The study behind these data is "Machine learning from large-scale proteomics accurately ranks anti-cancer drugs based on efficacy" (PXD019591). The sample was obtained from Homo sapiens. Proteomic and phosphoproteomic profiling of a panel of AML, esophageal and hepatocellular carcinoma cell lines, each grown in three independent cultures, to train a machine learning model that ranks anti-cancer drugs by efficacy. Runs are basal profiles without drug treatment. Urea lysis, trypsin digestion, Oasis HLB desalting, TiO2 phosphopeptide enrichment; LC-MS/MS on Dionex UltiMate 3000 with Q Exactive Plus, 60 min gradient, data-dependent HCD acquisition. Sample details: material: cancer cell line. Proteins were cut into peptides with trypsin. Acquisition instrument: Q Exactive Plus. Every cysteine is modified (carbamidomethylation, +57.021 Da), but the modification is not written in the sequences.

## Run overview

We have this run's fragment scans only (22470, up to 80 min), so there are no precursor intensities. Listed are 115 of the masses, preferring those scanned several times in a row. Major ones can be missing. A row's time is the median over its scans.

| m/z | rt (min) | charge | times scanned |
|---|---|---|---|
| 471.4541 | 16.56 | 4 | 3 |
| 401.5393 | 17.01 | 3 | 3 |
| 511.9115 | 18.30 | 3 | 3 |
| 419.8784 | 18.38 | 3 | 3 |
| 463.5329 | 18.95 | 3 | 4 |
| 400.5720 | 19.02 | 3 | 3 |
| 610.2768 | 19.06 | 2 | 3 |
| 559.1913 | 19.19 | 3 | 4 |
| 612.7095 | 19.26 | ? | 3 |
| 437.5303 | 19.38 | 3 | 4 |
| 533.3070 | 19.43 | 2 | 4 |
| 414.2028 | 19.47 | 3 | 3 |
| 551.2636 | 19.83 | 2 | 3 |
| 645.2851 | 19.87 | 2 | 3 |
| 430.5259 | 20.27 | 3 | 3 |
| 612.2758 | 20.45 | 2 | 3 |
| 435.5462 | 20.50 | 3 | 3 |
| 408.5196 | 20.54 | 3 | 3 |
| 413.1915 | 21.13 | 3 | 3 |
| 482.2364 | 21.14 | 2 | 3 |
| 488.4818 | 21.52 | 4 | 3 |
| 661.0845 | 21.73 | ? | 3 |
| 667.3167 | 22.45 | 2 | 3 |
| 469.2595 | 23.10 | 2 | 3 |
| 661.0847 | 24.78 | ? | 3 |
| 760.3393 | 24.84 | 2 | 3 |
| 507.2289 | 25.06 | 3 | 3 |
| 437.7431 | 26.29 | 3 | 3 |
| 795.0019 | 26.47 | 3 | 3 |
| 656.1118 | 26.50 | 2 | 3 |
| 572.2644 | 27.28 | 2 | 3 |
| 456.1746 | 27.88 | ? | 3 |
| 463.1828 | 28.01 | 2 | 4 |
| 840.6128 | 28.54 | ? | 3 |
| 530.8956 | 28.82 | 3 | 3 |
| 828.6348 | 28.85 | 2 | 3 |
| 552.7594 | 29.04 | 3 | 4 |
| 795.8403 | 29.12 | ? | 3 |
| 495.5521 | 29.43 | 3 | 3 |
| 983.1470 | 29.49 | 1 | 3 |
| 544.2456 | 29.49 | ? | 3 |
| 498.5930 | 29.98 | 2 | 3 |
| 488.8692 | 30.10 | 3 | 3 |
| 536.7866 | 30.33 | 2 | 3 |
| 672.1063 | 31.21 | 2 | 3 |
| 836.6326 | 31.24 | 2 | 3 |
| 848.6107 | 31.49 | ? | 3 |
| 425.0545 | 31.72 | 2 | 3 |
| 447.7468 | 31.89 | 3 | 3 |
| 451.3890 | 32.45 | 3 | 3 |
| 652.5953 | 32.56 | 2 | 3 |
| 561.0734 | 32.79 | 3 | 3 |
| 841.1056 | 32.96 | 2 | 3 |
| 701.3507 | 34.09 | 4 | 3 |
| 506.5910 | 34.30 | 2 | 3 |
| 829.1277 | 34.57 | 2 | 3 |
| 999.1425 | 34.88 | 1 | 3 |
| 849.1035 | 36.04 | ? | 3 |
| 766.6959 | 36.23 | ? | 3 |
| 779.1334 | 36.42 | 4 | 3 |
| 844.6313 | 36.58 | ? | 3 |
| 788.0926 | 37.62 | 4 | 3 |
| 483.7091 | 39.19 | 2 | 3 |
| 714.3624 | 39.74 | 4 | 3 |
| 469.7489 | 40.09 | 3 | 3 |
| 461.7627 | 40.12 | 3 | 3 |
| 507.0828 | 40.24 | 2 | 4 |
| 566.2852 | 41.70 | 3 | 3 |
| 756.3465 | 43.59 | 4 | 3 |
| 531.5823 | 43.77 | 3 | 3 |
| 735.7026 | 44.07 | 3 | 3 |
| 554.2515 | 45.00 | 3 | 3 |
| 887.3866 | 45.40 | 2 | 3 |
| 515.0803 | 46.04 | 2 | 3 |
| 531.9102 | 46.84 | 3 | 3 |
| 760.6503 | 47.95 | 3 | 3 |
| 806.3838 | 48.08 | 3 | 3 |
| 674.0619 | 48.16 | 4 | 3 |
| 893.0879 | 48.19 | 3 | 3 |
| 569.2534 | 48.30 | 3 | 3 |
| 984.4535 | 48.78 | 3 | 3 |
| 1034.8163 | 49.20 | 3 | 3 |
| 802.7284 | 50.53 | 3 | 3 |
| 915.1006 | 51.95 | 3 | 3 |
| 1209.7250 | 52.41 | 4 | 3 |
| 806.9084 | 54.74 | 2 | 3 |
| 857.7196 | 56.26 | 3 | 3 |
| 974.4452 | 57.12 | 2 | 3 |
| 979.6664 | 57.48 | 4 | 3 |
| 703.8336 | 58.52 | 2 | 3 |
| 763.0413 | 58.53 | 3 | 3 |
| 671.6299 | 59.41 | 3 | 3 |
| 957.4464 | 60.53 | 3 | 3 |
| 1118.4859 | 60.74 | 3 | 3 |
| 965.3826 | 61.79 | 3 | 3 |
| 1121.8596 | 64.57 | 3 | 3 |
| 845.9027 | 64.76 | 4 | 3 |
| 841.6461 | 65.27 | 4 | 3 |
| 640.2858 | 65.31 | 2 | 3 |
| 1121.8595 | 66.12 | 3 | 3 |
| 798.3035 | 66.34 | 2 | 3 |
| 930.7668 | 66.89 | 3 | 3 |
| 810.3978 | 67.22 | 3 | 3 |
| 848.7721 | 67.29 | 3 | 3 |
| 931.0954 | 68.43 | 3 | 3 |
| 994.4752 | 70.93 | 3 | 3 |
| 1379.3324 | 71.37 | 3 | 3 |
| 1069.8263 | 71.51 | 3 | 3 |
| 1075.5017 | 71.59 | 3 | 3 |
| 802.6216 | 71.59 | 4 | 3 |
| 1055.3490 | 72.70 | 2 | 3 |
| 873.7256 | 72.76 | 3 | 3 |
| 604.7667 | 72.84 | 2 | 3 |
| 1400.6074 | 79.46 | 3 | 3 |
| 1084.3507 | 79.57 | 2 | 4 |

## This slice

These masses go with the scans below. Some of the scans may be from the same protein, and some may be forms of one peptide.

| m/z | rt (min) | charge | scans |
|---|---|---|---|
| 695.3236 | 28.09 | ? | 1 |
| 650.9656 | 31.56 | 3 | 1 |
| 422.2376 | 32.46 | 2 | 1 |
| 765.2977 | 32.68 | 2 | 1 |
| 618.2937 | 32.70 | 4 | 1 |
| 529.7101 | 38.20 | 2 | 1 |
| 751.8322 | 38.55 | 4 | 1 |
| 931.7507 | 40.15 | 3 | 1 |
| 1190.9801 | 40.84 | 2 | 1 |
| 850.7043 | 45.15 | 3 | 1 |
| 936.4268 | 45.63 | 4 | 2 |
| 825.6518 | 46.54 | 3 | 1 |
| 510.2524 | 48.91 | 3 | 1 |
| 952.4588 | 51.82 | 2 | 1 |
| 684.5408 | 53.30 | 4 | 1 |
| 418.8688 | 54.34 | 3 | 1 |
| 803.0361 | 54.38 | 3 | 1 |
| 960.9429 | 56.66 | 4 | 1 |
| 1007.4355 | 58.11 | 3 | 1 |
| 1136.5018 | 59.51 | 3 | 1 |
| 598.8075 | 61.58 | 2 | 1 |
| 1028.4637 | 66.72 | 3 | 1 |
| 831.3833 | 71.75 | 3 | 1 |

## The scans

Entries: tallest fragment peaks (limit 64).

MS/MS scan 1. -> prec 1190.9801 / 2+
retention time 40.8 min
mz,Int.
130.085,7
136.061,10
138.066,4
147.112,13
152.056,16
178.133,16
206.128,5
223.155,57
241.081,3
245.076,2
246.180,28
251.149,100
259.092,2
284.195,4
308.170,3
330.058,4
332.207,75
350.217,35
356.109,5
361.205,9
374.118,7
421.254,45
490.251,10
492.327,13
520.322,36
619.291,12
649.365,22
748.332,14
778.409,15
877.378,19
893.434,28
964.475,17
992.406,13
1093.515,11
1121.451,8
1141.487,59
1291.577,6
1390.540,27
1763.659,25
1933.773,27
Assigned peaks: 130.085 [y1-NH3], 147.112 [y1], 223.155 [a2], 241.081 [int. EE-H2O], 245.076 [int. ED], 246.180 [y2], 251.149 [b2], 259.092 [int. EE], 284.195 [int. LVA], 332.207 [b3-H2O], 350.217 [b3], 356.109 [int. EED-H2O], 361.205 [y3], 374.118 [int. EED], 421.254 [b4], 490.251 [y4], 492.327 [a5], 520.322 [b5], 619.291 [y5], 649.365 [b6], 748.332 [y6], 778.409 [b7], 877.378 [y7], 893.434 [b8], 964.475 [b9], 992.406 [y8], 1093.515 [b10], 1121.451 [y9], 1291.577 [b12-H3PO4], 1390.540 [y12-H3PO4], 1763.659 [y15-H3PO4], 1933.773 [y17-H3PO4]
Proposed peptide: HLVAVEEDAES(ph)EDEEEEDVK [0.99]

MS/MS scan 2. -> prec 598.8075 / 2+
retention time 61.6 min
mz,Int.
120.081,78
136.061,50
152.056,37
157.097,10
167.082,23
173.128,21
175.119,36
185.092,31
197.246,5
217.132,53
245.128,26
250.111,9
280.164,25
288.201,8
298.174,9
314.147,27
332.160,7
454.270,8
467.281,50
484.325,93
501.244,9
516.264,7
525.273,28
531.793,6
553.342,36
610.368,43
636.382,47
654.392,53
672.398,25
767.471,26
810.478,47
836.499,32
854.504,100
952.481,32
Assigned peaks: 120.081 [imm F], 157.097 [int. PS-CO], 167.082 [int. PS-H2O], 175.119 [y1], 185.092 [int. PS], 217.132 [a2], 245.128 [b2], 280.164 [int. PSL-H2O], 288.201 [y2], 298.174 [int. PSL], 314.147 [b3-H2O], 332.160 [b3], 484.325 [y4], 516.264 [y9-H2O++], 525.273 [y9++], 553.342 [y5-H3PO4], 654.392 [y6-H3PO4], 767.471 [y7-H3PO4], 854.504 [y8-H3PO4], 952.481 [y8]
Proposed peptide: FPSLTS(ph)PVLR [0.98]

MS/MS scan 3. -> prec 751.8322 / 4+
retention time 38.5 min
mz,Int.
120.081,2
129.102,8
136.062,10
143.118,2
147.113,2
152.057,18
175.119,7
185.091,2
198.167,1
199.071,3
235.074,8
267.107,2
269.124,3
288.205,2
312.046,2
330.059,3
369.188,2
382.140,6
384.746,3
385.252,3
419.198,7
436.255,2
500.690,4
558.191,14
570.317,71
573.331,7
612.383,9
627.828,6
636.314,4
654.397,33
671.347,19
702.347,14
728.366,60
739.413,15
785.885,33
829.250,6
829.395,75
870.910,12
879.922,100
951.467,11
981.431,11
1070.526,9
Assigned peaks: 175.119 [y1], 199.071 [b2-NH3], 267.107 [int. EH], 269.124 [int. PNG], 288.205 [y2], 384.746 [y6++], 558.191 [b10-H2O++], 570.317 [y10++], 612.383 [y5], 627.828 [y11++], 671.347 [y12++], 728.366 [y13++], 785.885 [y14++], 829.395 [y15++], 870.910 [y16-H2O++], 879.922 [y16++], 1070.526 [y20++]
Proposed peptide: QSSEEHS(ph)PNGLTSDNSDGQGERPLNLR [0.60]; QSS(ph)EEHSPNGLTSDNSDGQGERPLNLR [0.25]; QS(ph)SEEHSPNGLTSDNSDGQGERPLNLR [0.05]
The peaks do not settle the modification site.

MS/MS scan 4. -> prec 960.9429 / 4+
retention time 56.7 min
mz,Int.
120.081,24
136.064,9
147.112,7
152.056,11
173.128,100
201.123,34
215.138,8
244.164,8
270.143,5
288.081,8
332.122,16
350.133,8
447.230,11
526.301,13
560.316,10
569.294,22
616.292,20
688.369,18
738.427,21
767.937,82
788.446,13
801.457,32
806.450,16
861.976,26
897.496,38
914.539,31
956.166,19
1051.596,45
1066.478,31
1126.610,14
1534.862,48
Assigned peaks: 173.128 [a2], 201.123 [b2], 215.138 [int. TL], 270.143 [b3-H2O], 447.230 [y4], 526.301 [y9++], 560.316 [y5], 688.369 [y6], 767.937 [y14++], 801.457 [y7], 861.976 [y16++], 897.496 [y17++], 914.539 [y8], 1051.596 [y9], 1534.862 [y14]
Proposed peptide: TVSSDGCST(ph)PSREEGGCSLASTPATTLHLLQLSGQR [0.30]; TVS(ph)SDGCSTPSREEGGCSLASTPATTLHLLQLSGQR [0.15]; TVSSDGCS(ph)TPSREEGGCSLASTPATTLHLLQLSGQR [0.15]; TVSSDGCSTPS(ph)REEGGCSLASTPATTLHLLQLSGQR [0.10]
The peaks do not settle the modification site.

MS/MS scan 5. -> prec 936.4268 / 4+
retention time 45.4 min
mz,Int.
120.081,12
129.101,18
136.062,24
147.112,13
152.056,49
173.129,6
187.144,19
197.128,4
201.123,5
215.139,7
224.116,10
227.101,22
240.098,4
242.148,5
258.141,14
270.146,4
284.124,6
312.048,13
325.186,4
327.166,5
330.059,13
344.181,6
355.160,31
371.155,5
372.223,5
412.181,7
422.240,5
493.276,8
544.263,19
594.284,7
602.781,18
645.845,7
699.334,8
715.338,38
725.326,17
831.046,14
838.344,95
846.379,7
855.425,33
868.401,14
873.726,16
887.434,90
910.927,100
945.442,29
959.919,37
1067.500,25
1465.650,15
Assigned peaks: 120.081 [imm F], 129.101 [y1-H2O], 147.112 [y1], 173.129 [a2], 187.144 [int. IT-CO], 197.128 [int. IT-H2O], 201.123 [b2], 215.139 [int. IT], 227.101 [int. PE], 242.148 [int. QI], 258.141 [y2-NH3], 270.146 [b3-H2O], 284.124 [int. GPE], 327.166 [b4-H2O], 344.181 [int. TLE], 355.160 [int. PEQ], 371.155 [int. SGPE], 412.181 [int. GPEQ], 422.240 [y3], 493.276 [y4], 602.781 [y10++], 699.334 [b7], 715.338 [y12++], 910.927 [y17-H3PO4++], 959.919 [y17++], 1067.500 [y9]
Proposed peptide: LSSGPEQITLEASSTEGHPGAPS(ph)PQHTDQTEAFQK [0.90]

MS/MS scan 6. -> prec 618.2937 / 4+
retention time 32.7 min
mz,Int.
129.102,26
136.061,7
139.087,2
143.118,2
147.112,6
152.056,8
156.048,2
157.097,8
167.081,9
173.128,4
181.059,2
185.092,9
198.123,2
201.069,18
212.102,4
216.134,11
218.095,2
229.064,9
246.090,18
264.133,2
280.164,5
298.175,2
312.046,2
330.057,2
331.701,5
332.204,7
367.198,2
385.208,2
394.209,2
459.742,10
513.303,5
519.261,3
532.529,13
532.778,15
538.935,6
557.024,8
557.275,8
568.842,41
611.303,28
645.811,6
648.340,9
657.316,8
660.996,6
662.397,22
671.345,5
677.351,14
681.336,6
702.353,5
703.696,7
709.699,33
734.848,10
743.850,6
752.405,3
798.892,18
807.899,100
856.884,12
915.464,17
Assigned peaks: 129.102 [y1-H2O], 147.112 [y1], 212.102 [int. PGG], 218.095 [a2], 229.064 [b2-NH3], 246.090 [b2], 280.164 [int. PSL-H2O], 298.175 [int. PSL], 385.208 [int. PSLS], 513.303 [int. PSLSK], 519.261 [y10++], 532.778 [b10-H2O++], 557.024 [y21++++], 557.275 [y21++++ isotope], 611.303 [y12++], 645.811 [y13-H3PO4++], 657.316 [y7], 702.353 [y14-H3PO4++], 807.899 [y16-H3PO4++], 856.884 [y16++], 915.464 [y18-H3PO4++]
Proposed peptide: MNPSLSKPNIS(ph)PSHSRPPGGSDK [0.90]

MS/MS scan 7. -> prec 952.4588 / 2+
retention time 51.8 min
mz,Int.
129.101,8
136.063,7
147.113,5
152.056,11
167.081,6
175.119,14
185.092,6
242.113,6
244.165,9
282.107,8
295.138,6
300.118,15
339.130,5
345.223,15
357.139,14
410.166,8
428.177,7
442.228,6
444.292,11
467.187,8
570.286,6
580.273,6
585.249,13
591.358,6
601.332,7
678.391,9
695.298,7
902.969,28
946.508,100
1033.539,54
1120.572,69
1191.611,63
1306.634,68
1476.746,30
Assigned peaks: 167.081 [int. PS-H2O], 175.119 [y1], 185.092 [int. PS], 242.113 [int. GPS], 282.107 [int. PSD-H2O], 295.138 [b4-H2O], 300.118 [int. PSD], 345.223 [y3], 357.139 [int. GPSD], 410.166 [b5-H2O], 428.177 [b5], 444.292 [y4], 467.187 [b6-H2O], 580.273 [b7-H2O], 585.249 [int. PSDGLD], 591.358 [y5], 678.391 [y6], 695.298 [b8-H2O], 946.508 [y9], 1033.539 [y10], 1120.572 [y11], 1191.611 [y12], 1306.634 [y13], 1476.746 [y15]
Proposed peptide: AGPSDGLDASSPGNSFVGLR [0.99]

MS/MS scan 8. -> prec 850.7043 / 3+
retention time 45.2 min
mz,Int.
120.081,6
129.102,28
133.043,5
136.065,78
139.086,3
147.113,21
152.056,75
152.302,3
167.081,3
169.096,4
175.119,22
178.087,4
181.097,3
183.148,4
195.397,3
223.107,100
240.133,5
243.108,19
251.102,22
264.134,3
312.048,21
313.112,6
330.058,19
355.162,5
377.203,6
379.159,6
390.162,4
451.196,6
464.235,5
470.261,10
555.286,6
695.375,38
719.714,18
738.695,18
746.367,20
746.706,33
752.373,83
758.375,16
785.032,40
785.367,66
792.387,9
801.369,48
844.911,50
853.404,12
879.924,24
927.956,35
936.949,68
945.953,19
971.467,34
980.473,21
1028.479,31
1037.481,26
Assigned peaks: 129.102 [y1-H2O], 147.113 [y1], 223.107 [a2], 251.102 [b2], 377.203 [y3], 379.159 [b3], 390.162 [int. PEY], 464.235 [y4], 695.375 [y12++], 844.911 [y15-H3PO4++], 853.404 [y7], 936.949 [y17-H3PO4++], 980.473 [y18-H3PO4++], 1037.481 [y19-H3PO4++]
Proposed peptide: SYQNSPSS(ph)DDGIRPLPEYSTEK [0.60]; SYQNS(ph)PSSDDGIRPLPEYSTEK [0.20]; SYQNSPS(ph)SDDGIRPLPEYSTEK [0.10]
The peaks do not settle the modification site.

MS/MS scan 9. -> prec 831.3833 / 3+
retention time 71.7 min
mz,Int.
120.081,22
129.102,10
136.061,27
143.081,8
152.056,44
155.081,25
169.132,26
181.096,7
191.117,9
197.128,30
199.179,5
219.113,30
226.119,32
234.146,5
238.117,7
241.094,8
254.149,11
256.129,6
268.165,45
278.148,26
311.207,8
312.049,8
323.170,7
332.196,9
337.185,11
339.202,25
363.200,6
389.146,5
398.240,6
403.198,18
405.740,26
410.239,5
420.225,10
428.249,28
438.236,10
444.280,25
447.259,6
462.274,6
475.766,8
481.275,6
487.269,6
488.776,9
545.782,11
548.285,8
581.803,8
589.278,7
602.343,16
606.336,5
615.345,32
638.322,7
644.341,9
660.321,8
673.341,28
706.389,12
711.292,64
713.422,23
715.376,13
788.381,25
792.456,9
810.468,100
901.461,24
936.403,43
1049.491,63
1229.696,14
Assigned peaks: 129.102 [y1-H2O], 181.096 [b2-H3PO4], 234.146 [y2], 254.149 [int. PGV], 268.165 [int. IPG], 278.148 [b3-H3PO4], 339.202 [int. LPQ], 405.740 [y8++], 444.280 [y4], 447.259 [y9-H3PO4++], 673.341 [y13++], 711.292 [b6-H3PO4], 713.422 [y7], 792.456 [y8-H2O], 810.468 [y8], 936.403 [b8-H3PO4], 1049.491 [b9-H3PO4]
Proposed peptide: T(ph)PPCCLPQIPGVTT(ph)PPTAPLSK [0.75]; T(ph)PPCCLPQIPGVT(ph)TPPTAPLSK [0.15]
The peaks do not settle the modification site.

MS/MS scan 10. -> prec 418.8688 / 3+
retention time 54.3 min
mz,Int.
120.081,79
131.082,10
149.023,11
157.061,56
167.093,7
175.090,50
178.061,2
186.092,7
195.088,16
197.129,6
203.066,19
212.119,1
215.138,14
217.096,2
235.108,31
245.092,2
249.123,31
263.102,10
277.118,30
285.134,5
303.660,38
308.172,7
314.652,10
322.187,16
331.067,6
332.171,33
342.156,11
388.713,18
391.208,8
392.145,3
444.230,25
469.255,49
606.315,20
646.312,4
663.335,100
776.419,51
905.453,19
Assigned peaks: 120.081 [imm F], 167.093 [int. GH-CO], 195.088 [int. GH], 203.066 [b2], 235.108 [int. DF-CO], 249.123 [int. FE-CO], 263.102 [int. DF], 277.118 [int. FE], 285.134 [int. HF], 303.660 [y4++], 308.172 [int. IGH], 322.187 [y2], 332.171 [y5++], 342.156 [int. GHF], 388.713 [y6++], 392.145 [int. DFE], 444.230 [y7-H2O++], 469.255 [y3], 606.315 [y4], 646.312 [y5-NH3], 663.335 [y5], 776.419 [y6], 905.453 [y7]
Proposed peptide: SDFEIGHFFR [0.99]

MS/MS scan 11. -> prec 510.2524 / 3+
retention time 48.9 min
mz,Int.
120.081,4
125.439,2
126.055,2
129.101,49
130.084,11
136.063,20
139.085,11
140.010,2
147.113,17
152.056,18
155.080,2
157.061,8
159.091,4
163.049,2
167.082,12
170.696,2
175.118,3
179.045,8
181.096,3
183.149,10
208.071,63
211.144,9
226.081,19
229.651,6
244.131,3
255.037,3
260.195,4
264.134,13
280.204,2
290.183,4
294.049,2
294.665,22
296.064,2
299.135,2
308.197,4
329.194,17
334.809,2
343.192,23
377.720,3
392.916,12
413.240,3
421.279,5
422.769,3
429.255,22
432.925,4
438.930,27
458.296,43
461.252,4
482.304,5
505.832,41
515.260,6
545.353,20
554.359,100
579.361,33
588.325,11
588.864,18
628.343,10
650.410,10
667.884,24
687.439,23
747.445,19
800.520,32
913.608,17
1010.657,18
Assigned peaks: 129.101 [y1-H2O], 130.084 [y1-NH3], 140.010 [a1], 147.113 [y1], 157.061 [b2-H3PO4], 183.149 [int. PI-CO], 211.144 [int. PI], 229.651 [y4++], 255.037 [b2], 260.195 [y2], 308.197 [int. PPI], 421.279 [int. PPIL], 458.296 [y4], 505.832 [y9++], 545.353 [y10-H2O++], 554.359 [y10++], 588.864 [y11-H3PO4++], 687.439 [y6], 800.520 [y7], 913.608 [y8], 1010.657 [y9]
Proposed peptide: S(ph)SS(ph)PPILTKPTLK [0.60]; SS(ph)S(ph)PPILTKPTLK [0.35]
The peaks do not settle the modification site.

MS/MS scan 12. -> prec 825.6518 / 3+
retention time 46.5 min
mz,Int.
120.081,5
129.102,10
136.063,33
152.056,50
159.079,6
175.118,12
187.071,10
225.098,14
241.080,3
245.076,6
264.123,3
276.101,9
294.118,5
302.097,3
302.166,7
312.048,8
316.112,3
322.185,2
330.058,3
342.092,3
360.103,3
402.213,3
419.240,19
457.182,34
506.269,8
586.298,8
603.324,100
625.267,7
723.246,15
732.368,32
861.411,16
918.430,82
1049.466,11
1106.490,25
Assigned peaks: 120.081 [imm F], 175.118 [y1], 187.071 [int. EG], 225.098 [b2], 245.076 [int. ED], 294.118 [b3-H3PO4], 302.097 [int. DEG], 302.166 [y5++], 316.112 [int. GEE], 322.185 [y2], 342.092 [int. EDD-H2O], 360.103 [int. EDD], 402.213 [y3-NH3], 419.240 [y3], 457.182 [b4-H3PO4], 506.269 [y4], 586.298 [y5-NH3], 603.324 [y5], 625.267 [b6-H3PO4], 723.246 [b6], 732.368 [y6], 861.411 [y7], 918.430 [y8], 1049.466 [y9], 1106.490 [y10]
Proposed peptide: HSS(ph)YPAGTEDDEGMGEEPSPFR [0.90]

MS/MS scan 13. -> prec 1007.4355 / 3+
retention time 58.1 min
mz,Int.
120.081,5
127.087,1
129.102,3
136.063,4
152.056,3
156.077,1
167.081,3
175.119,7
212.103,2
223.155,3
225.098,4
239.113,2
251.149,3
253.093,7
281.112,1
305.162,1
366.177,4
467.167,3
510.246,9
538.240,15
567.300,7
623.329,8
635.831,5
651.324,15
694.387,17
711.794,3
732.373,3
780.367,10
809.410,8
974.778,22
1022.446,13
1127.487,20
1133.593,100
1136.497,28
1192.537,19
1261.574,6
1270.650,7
Assigned peaks: 120.081 [imm F], 175.119 [y1], 212.103 [int. PN], 223.155 [int. HI-CO], 225.098 [int. DH-CO], 239.113 [int. TH], 251.149 [int. HI], 253.093 [int. DH], 305.162 [y2-NH3], 366.177 [int. DHI], 510.246 [a4], 538.240 [b4], 567.300 [y10++], 623.329 [a5], 635.831 [y11++], 651.324 [b5], 694.387 [y6], 711.794 [b12-H3PO4++], 780.367 [b6], 809.410 [y7], 974.778 [precursor-H3PO4+++], 1022.446 [y18-H3PO4++], 1133.593 [y10], 1136.497 [y20-H3PO4++], 1261.574 [y22-H3PO4++], 1270.650 [y11]
Proposed peptide: VWDHIEVS(ph)DDEDETHPNIDTASLFR [0.90]

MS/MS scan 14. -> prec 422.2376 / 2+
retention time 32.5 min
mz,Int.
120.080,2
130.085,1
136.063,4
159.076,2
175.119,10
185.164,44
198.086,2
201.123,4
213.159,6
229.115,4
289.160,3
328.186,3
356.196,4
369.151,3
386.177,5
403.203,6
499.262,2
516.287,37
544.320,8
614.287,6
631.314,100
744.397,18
Assigned peaks: 175.119 [y1], 185.164 [a2], 213.159 [b2], 289.160 [y2], 328.186 [b3], 386.177 [y3-NH3], 403.203 [y3], 499.262 [y4-NH3], 516.287 [y4], 614.287 [y5-NH3], 631.314 [y5], 744.397 [y6]
Proposed peptide: VIDLNNR [0.99]

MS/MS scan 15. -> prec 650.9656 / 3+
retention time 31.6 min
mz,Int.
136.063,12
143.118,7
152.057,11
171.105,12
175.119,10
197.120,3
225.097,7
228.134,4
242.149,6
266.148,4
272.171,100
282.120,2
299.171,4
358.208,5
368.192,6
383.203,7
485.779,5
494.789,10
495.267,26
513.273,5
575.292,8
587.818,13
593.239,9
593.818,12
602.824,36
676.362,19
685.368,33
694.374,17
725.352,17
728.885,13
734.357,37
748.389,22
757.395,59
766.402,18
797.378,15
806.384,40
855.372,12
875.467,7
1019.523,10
Assigned peaks: 175.119 [y1], 228.134 [int. GLG], 242.149 [b3], 272.171 [y2], 299.171 [b4], 368.192 [b5-H2O], 383.203 [int. PER], 495.267 [y5-H3PO4], 587.818 [b12-NH3++], 593.239 [y5], 734.357 [y13-H3PO4++], 806.384 [y15-H3PO4++], 855.372 [y15++]
Proposed peptide: AGLGSPERPPKTS(ph)PGS(ph)PR [0.55]; AGLGS(ph)PERPPKTSPGS(ph)PR [0.20]; AGLGSPERPPKT(ph)SPGS(ph)PR [0.15]
The peaks do not settle the modification site.

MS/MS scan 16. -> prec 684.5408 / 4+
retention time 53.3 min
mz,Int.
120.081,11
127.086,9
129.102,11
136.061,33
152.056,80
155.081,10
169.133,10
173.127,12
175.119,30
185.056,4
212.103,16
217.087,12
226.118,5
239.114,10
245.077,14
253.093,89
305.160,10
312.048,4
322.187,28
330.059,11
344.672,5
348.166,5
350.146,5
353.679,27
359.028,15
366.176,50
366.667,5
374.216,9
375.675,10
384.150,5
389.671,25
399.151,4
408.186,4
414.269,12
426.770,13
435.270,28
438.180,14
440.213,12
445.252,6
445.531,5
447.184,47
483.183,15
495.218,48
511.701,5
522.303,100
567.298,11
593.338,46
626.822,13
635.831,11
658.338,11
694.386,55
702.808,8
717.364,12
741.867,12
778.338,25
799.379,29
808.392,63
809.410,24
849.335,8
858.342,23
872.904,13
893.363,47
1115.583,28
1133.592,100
Compared with scan 13, this peptide measures about 285.15 Da lighter. Recurring here: scan 13's y1, y6, y7, y10, y10++ and y11++. Shifted by that mass: that scan's b4 to 253.093 (b2 here), b5 to 366.176 (b3 here), b6 to 495.218 (b4 here).
Assigned peaks: 120.081 [imm F], 175.119 [y1], 212.103 [int. PN], 239.114 [int. TH], 245.077 [int. DE], 253.093 [b2], 305.160 [y2-NH3], 322.187 [y2], 348.166 [b3-H2O], 366.176 [b3], 389.671 [b7-H3PO4++], 435.270 [y3], 440.213 [int. PNID], 447.184 [b8-H3PO4++], 483.183 [int. DETH], 495.218 [b4], 511.701 [b9-H3PO4++], 522.303 [y4], 567.298 [y10++], 593.338 [y5], 626.822 [y11-H2O++], 635.831 [y11++], 694.386 [y6], 741.867 [y13-H2O++], 778.338 [b7-H3PO4], 799.379 [y14-H2O++], 808.392 [y14++], 809.410 [y7], 858.342 [b15-H3PO4++], 872.904 [y15++], 893.363 [b8-H3PO4], 1115.583 [y10-H2O], 1133.592 [y10]
Proposed peptide: DHIEVS(ph)DDEDETHPNIDTASLFR [0.98]

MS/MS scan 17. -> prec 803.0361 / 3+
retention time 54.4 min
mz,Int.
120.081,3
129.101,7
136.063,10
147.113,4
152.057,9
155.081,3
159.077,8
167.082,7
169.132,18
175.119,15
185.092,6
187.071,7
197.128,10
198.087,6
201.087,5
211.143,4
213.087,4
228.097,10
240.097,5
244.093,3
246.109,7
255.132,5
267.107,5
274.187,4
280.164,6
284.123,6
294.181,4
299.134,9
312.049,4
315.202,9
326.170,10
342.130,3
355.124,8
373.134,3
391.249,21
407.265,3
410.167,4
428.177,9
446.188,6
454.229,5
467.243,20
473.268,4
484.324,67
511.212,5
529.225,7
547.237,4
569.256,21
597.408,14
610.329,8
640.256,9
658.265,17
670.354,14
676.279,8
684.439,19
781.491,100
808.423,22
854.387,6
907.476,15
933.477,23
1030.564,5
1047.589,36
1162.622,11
Assigned peaks: 159.077 [int. GT], 167.082 [int. PS-H2O], 169.132 [int. PV-CO], 175.119 [y1], 185.092 [int. PS], 197.128 [int. PV], 201.087 [int. AE], 211.143 [int. LP], 228.097 [b3-H2O], 244.093 [int. QD], 246.109 [b3], 274.187 [y2], 299.134 [b4-H2O], 326.170 [int. EPV], 355.124 [int. EQD-H2O], 373.134 [int. EQD], 391.249 [y7++], 428.177 [b5-H2O], 446.188 [b5], 454.229 [int. PVEQ], 484.324 [y4], 529.225 [b6-H2O], 547.237 [b6], 569.256 [int. PVEQD], 597.408 [y5], 658.265 [b7-H2O], 676.279 [b7], 684.439 [y6], 781.491 [y7], 854.387 [b9-H2O]
Proposed peptide: SGTAETEPVEQDS(ph)SQPSLPLVR [0.50]; SGTAETEPVEQDSS(ph)QPSLPLVR [0.35]
The peaks do not settle the modification site.

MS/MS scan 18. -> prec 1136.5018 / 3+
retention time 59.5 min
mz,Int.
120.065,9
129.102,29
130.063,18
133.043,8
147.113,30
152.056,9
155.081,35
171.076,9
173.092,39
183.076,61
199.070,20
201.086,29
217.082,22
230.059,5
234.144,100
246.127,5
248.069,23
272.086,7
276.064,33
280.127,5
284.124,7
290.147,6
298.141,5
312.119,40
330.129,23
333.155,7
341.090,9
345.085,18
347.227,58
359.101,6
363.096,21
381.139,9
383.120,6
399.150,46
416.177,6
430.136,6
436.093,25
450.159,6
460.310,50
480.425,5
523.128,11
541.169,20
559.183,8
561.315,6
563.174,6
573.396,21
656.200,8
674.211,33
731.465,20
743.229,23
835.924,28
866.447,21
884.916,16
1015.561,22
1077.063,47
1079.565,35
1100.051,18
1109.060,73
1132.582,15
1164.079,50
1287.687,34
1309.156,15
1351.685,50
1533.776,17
Assigned peaks: 129.102 [y1-H2O], 133.043 [imm C(cam)], 147.113 [y1], 173.092 [a2], 183.076 [b2-H2O], 199.070 [int. ES-H2O], 201.086 [b2], 217.082 [int. ES], 230.059 [int. SC-H2O], 234.144 [y2], 248.069 [int. SC], 276.064 [int. CD], 312.119 [b3-H2O], 330.129 [b3], 333.155 [int. QGF], 345.085 [int. SCD-H2O], 347.227 [y3], 363.096 [int. SCD], 399.150 [b4-H2O], 436.093 [int. CDC], 460.310 [y4], 523.128 [int. SCDC], 559.183 [b5-H2O], 573.396 [y5], 674.211 [b6-H2O], 731.465 [y7], 835.924 [y18-H3PO4++], 884.916 [y18++], 1079.565 [y11], 1109.060 [y23-H3PO4++], 1287.687 [y15-CH4SO], 1351.685 [y15]
Proposed peptide: EAESCDCLQGFQLTHS(ph)LGGGTGSGM(ox)GTLLISK [0.60]; EAESCDCLQGFQLTHS(ph)LGGGTGSGM(ox)GTLLLSK [0.30]
The sequence fits with Ile and with Leu.

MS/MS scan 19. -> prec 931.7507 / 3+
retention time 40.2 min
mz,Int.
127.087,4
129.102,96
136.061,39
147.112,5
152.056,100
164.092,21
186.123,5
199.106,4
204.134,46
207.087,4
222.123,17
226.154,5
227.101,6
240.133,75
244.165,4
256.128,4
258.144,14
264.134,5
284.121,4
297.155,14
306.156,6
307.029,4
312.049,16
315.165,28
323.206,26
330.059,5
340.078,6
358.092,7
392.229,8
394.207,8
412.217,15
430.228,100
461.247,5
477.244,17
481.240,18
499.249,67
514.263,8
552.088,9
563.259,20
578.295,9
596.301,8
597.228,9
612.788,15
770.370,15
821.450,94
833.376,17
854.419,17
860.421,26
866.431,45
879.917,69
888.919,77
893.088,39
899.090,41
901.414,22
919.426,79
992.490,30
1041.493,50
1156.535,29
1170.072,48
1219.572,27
Assigned peaks: 129.102 [y1-H2O], 147.112 [y1], 186.123 [y2-H2O], 199.106 [int. PT], 204.134 [y2], 226.154 [int. PK], 227.101 [int. PE], 240.133 [b2-H2O], 256.128 [int. GPT], 258.144 [b2], 284.121 [int. PEG], 297.155 [b3-H2O], 315.165 [b3], 323.206 [int. PPK], 394.207 [b4-H2O], 412.217 [b4], 430.228 [y4], 499.249 [y5-H3PO4], 563.259 [y10-H3PO4++], 596.301 [b6-H2O], 597.228 [y5], 612.788 [y11-H3PO4++], 821.450 [y8-H3PO4], 854.419 [b17++], 888.919 [b18-H3PO4++], 899.090 [precursor-H3PO4+++], 901.414 [y8-H2O], 919.426 [y8], 1156.535 [b12], 1219.572 [y24-H3PO4++]
Proposed peptide: EKGPTTGEGALDLSDVHS(ph)PPKS(ph)PEGK [0.99]

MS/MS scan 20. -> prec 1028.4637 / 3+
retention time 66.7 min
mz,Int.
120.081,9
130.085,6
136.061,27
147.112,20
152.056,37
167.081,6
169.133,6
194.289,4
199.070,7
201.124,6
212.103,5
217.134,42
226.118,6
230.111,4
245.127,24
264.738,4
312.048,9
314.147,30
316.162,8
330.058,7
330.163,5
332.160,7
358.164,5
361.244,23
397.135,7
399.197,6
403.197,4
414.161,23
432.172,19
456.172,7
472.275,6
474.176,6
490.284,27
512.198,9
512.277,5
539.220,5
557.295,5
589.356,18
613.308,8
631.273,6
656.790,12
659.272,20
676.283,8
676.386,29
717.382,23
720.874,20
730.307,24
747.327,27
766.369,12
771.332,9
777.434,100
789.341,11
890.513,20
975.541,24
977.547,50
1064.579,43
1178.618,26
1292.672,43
Assigned peaks: 120.081 [imm F], 130.085 [y1-NH3], 147.112 [y1], 199.070 [b2-NH3], 201.124 [int. SI], 217.134 [int. PF-CO], 245.127 [int. PF], 316.162 [int. PFA], 330.163 [int. VET], 361.244 [y3], 414.161 [b4-H2O], 432.172 [b4], 472.275 [y4-H2O], 490.284 [y4], 512.198 [b5-NH3], 589.356 [y5], 659.272 [b6-NH3], 676.283 [b6], 676.386 [y6], 730.307 [b7-NH3], 747.327 [b7], 777.434 [y7], 890.513 [y8], 977.547 [y9], 1064.579 [y10], 1178.618 [y11], 1292.672 [y12]
Proposed peptide: QSTDPFATSSTDPFS(ph)AANNSSITSVETLK [0.45]; QSTDPFATSS(ph)TDPFSAANNSSITSVETLK [0.15]; QSTDPFATS(ph)STDPFSAANNSSITSVETLK [0.15]; QSTDPFATSST(ph)DPFSAANNSSITSVETLK [0.10]
The peaks do not settle the modification site.

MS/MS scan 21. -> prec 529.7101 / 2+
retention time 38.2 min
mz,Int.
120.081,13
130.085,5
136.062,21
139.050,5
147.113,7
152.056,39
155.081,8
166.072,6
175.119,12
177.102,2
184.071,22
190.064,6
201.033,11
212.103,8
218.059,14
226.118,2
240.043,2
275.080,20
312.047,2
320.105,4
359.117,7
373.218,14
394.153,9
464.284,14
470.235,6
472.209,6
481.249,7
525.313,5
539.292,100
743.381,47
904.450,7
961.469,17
Assigned peaks: 120.081 [imm F], 175.119 [y1], 190.064 [a2], 218.059 [b2], 275.080 [b3], 373.218 [y3], 539.292 [y5-H3PO4], 743.381 [y7-H3PO4]
Proposed peptide: GCGFPS(ph)PTR [0.99]

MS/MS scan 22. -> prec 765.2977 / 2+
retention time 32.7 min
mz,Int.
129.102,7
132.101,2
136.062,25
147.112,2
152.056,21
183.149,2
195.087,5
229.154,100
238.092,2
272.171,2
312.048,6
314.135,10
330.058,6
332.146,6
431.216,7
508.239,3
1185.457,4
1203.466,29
Assigned peaks: 132.101 [y1], 195.087 [b2], 229.154 [y2], 314.135 [b3-H2O], 332.146 [b3], 431.216 [b4], 1203.466 [b11-H3PO4]
Proposed peptide: GHHVTDS(ph)ENDEPL [0.60]; GHHVT(ph)DSENDEPL [0.25]
The peaks do not settle the modification site.

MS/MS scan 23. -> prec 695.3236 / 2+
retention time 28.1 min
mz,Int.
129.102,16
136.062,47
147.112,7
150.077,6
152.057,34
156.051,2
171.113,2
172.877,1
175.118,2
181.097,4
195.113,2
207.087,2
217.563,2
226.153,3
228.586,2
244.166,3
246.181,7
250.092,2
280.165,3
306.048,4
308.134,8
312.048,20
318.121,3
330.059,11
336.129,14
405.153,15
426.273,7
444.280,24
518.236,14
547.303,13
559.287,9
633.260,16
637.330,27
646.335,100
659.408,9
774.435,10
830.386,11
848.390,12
Assigned peaks: 129.102 [y1-H2O], 147.112 [y1], 226.153 [int. KP], 246.181 [y2], 308.134 [a3], 318.121 [b3-H2O], 336.129 [b3], 405.153 [b4-H3PO4], 426.273 [y4-H2O], 444.280 [y4], 518.236 [b5-H3PO4], 547.303 [y10-H3PO4++], 633.260 [b6-H3PO4], 646.335 [precursor-H3PO4++], 659.408 [y6], 774.435 [y7], 848.390 [b8-H3PO4]
Proposed peptide: (pyro)-QSHS(ph)LDSKPTVK [0.98]

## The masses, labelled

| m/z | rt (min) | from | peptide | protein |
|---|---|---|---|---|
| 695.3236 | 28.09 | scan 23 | (pyro)-QSHS(ph)LDSKPTVK | ARHGAP31 |
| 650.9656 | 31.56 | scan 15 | AGLGSPERPPKTS(ph)PGS(ph)PR (site uncertain) | CCDC86 |
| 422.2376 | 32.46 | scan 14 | VIDLNNR | U2AF1 |
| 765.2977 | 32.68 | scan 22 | GHHVTDS(ph)ENDEPL (site uncertain) | IWS1 |
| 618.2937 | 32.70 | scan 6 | MNPSLSKPNIS(ph)PSHSRPPGGSDK | MED1 |
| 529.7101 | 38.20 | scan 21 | GCGFPS(ph)PTR | ARHGAP31 |
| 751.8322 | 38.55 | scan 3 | QSSEEHS(ph)PNGLTSDNSDGQGERPLNLR (site uncertain) | NAB1 |
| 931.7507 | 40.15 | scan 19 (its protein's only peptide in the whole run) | EKGPTTGEGALDLSDVHS(ph)PPKS(ph)PEGK | CEP43 (rests on one peptide) |
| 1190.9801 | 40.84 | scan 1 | HLVAVEEDAES(ph)EDEEEEDVK | NPM1 |
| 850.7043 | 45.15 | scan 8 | SYQNSPSS(ph)DDGIRPLPEYSTEK (site uncertain) | MED1 |
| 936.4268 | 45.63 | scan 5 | LSSGPEQITLEASSTEGHPGAPS(ph)PQHTDQTEAFQK | PDXDC1 |
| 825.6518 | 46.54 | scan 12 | HSS(ph)YPAGTEDDEGMGEEPSPFR | BAD |
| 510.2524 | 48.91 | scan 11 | S(ph)SS(ph)PPILTKPTLK (site uncertain) | KAT6A |
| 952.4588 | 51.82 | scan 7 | AGPSDGLDASSPGNSFVGLR | TP53BP1 |
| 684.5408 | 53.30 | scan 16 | DHIEVS(ph)DDEDETHPNIDTASLFR | CDC37 |
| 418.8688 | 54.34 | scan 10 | SDFEIGHFFR | NAP1L4 |
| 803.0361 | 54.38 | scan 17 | SGTAETEPVEQDS(ph)SQPSLPLVR (site uncertain) | TP53BP1 |
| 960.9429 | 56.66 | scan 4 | TVSSDGCST(ph)PSREEGGCSLASTPATTLHLLQLSGQR (only a guess) | TP53BP1, if the peptide is right |
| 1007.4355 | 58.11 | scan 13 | VWDHIEVS(ph)DDEDETHPNIDTASLFR | CDC37 |
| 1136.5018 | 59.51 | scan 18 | EAESCDCLQGFQLTHS(ph)LGGGTGSGM(ox)GTLLISK (I or L uncertain) | TUBB (or a close relative) |
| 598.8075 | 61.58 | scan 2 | FPSLTS(ph)PVLR | NHSL2 |
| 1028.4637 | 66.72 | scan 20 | QSTDPFATSSTDPFS(ph)AANNSSITSVETLK (site uncertain) | EPS15 |
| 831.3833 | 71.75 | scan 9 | T(ph)PPCCLPQIPGVTT(ph)PPTAPLSK (site uncertain) | EIF4EBP3 |

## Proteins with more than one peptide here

- Scans 6 and 8: 2 peptides of Mediator of RNA polymerase II transcription subunit 1 (MED1, Q15648). These scans cover residues 1182-1204 and 1475-1496 of its 1581 residues.
- Scans 7 and 17: 2 peptides of TP53-binding protein 1 (TP53BP1, Q12888). These scans cover residues 818-839 and 1471-1490 of its 1972 residues. Scan 4 may belong here too.
- Scans 13 and 16: 2 peptides of Hsp90 co-chaperone Cdc37 (CDC37, Q16543). These scans cover residues 6-30 of its 378 residues.
- Scans 21 and 23: 2 peptides of Rho GTPase-activating protein 31 (ARHGAP31, Q2M1Z3). These scans cover residues 858-866 and 951-962 of its 1444 residues.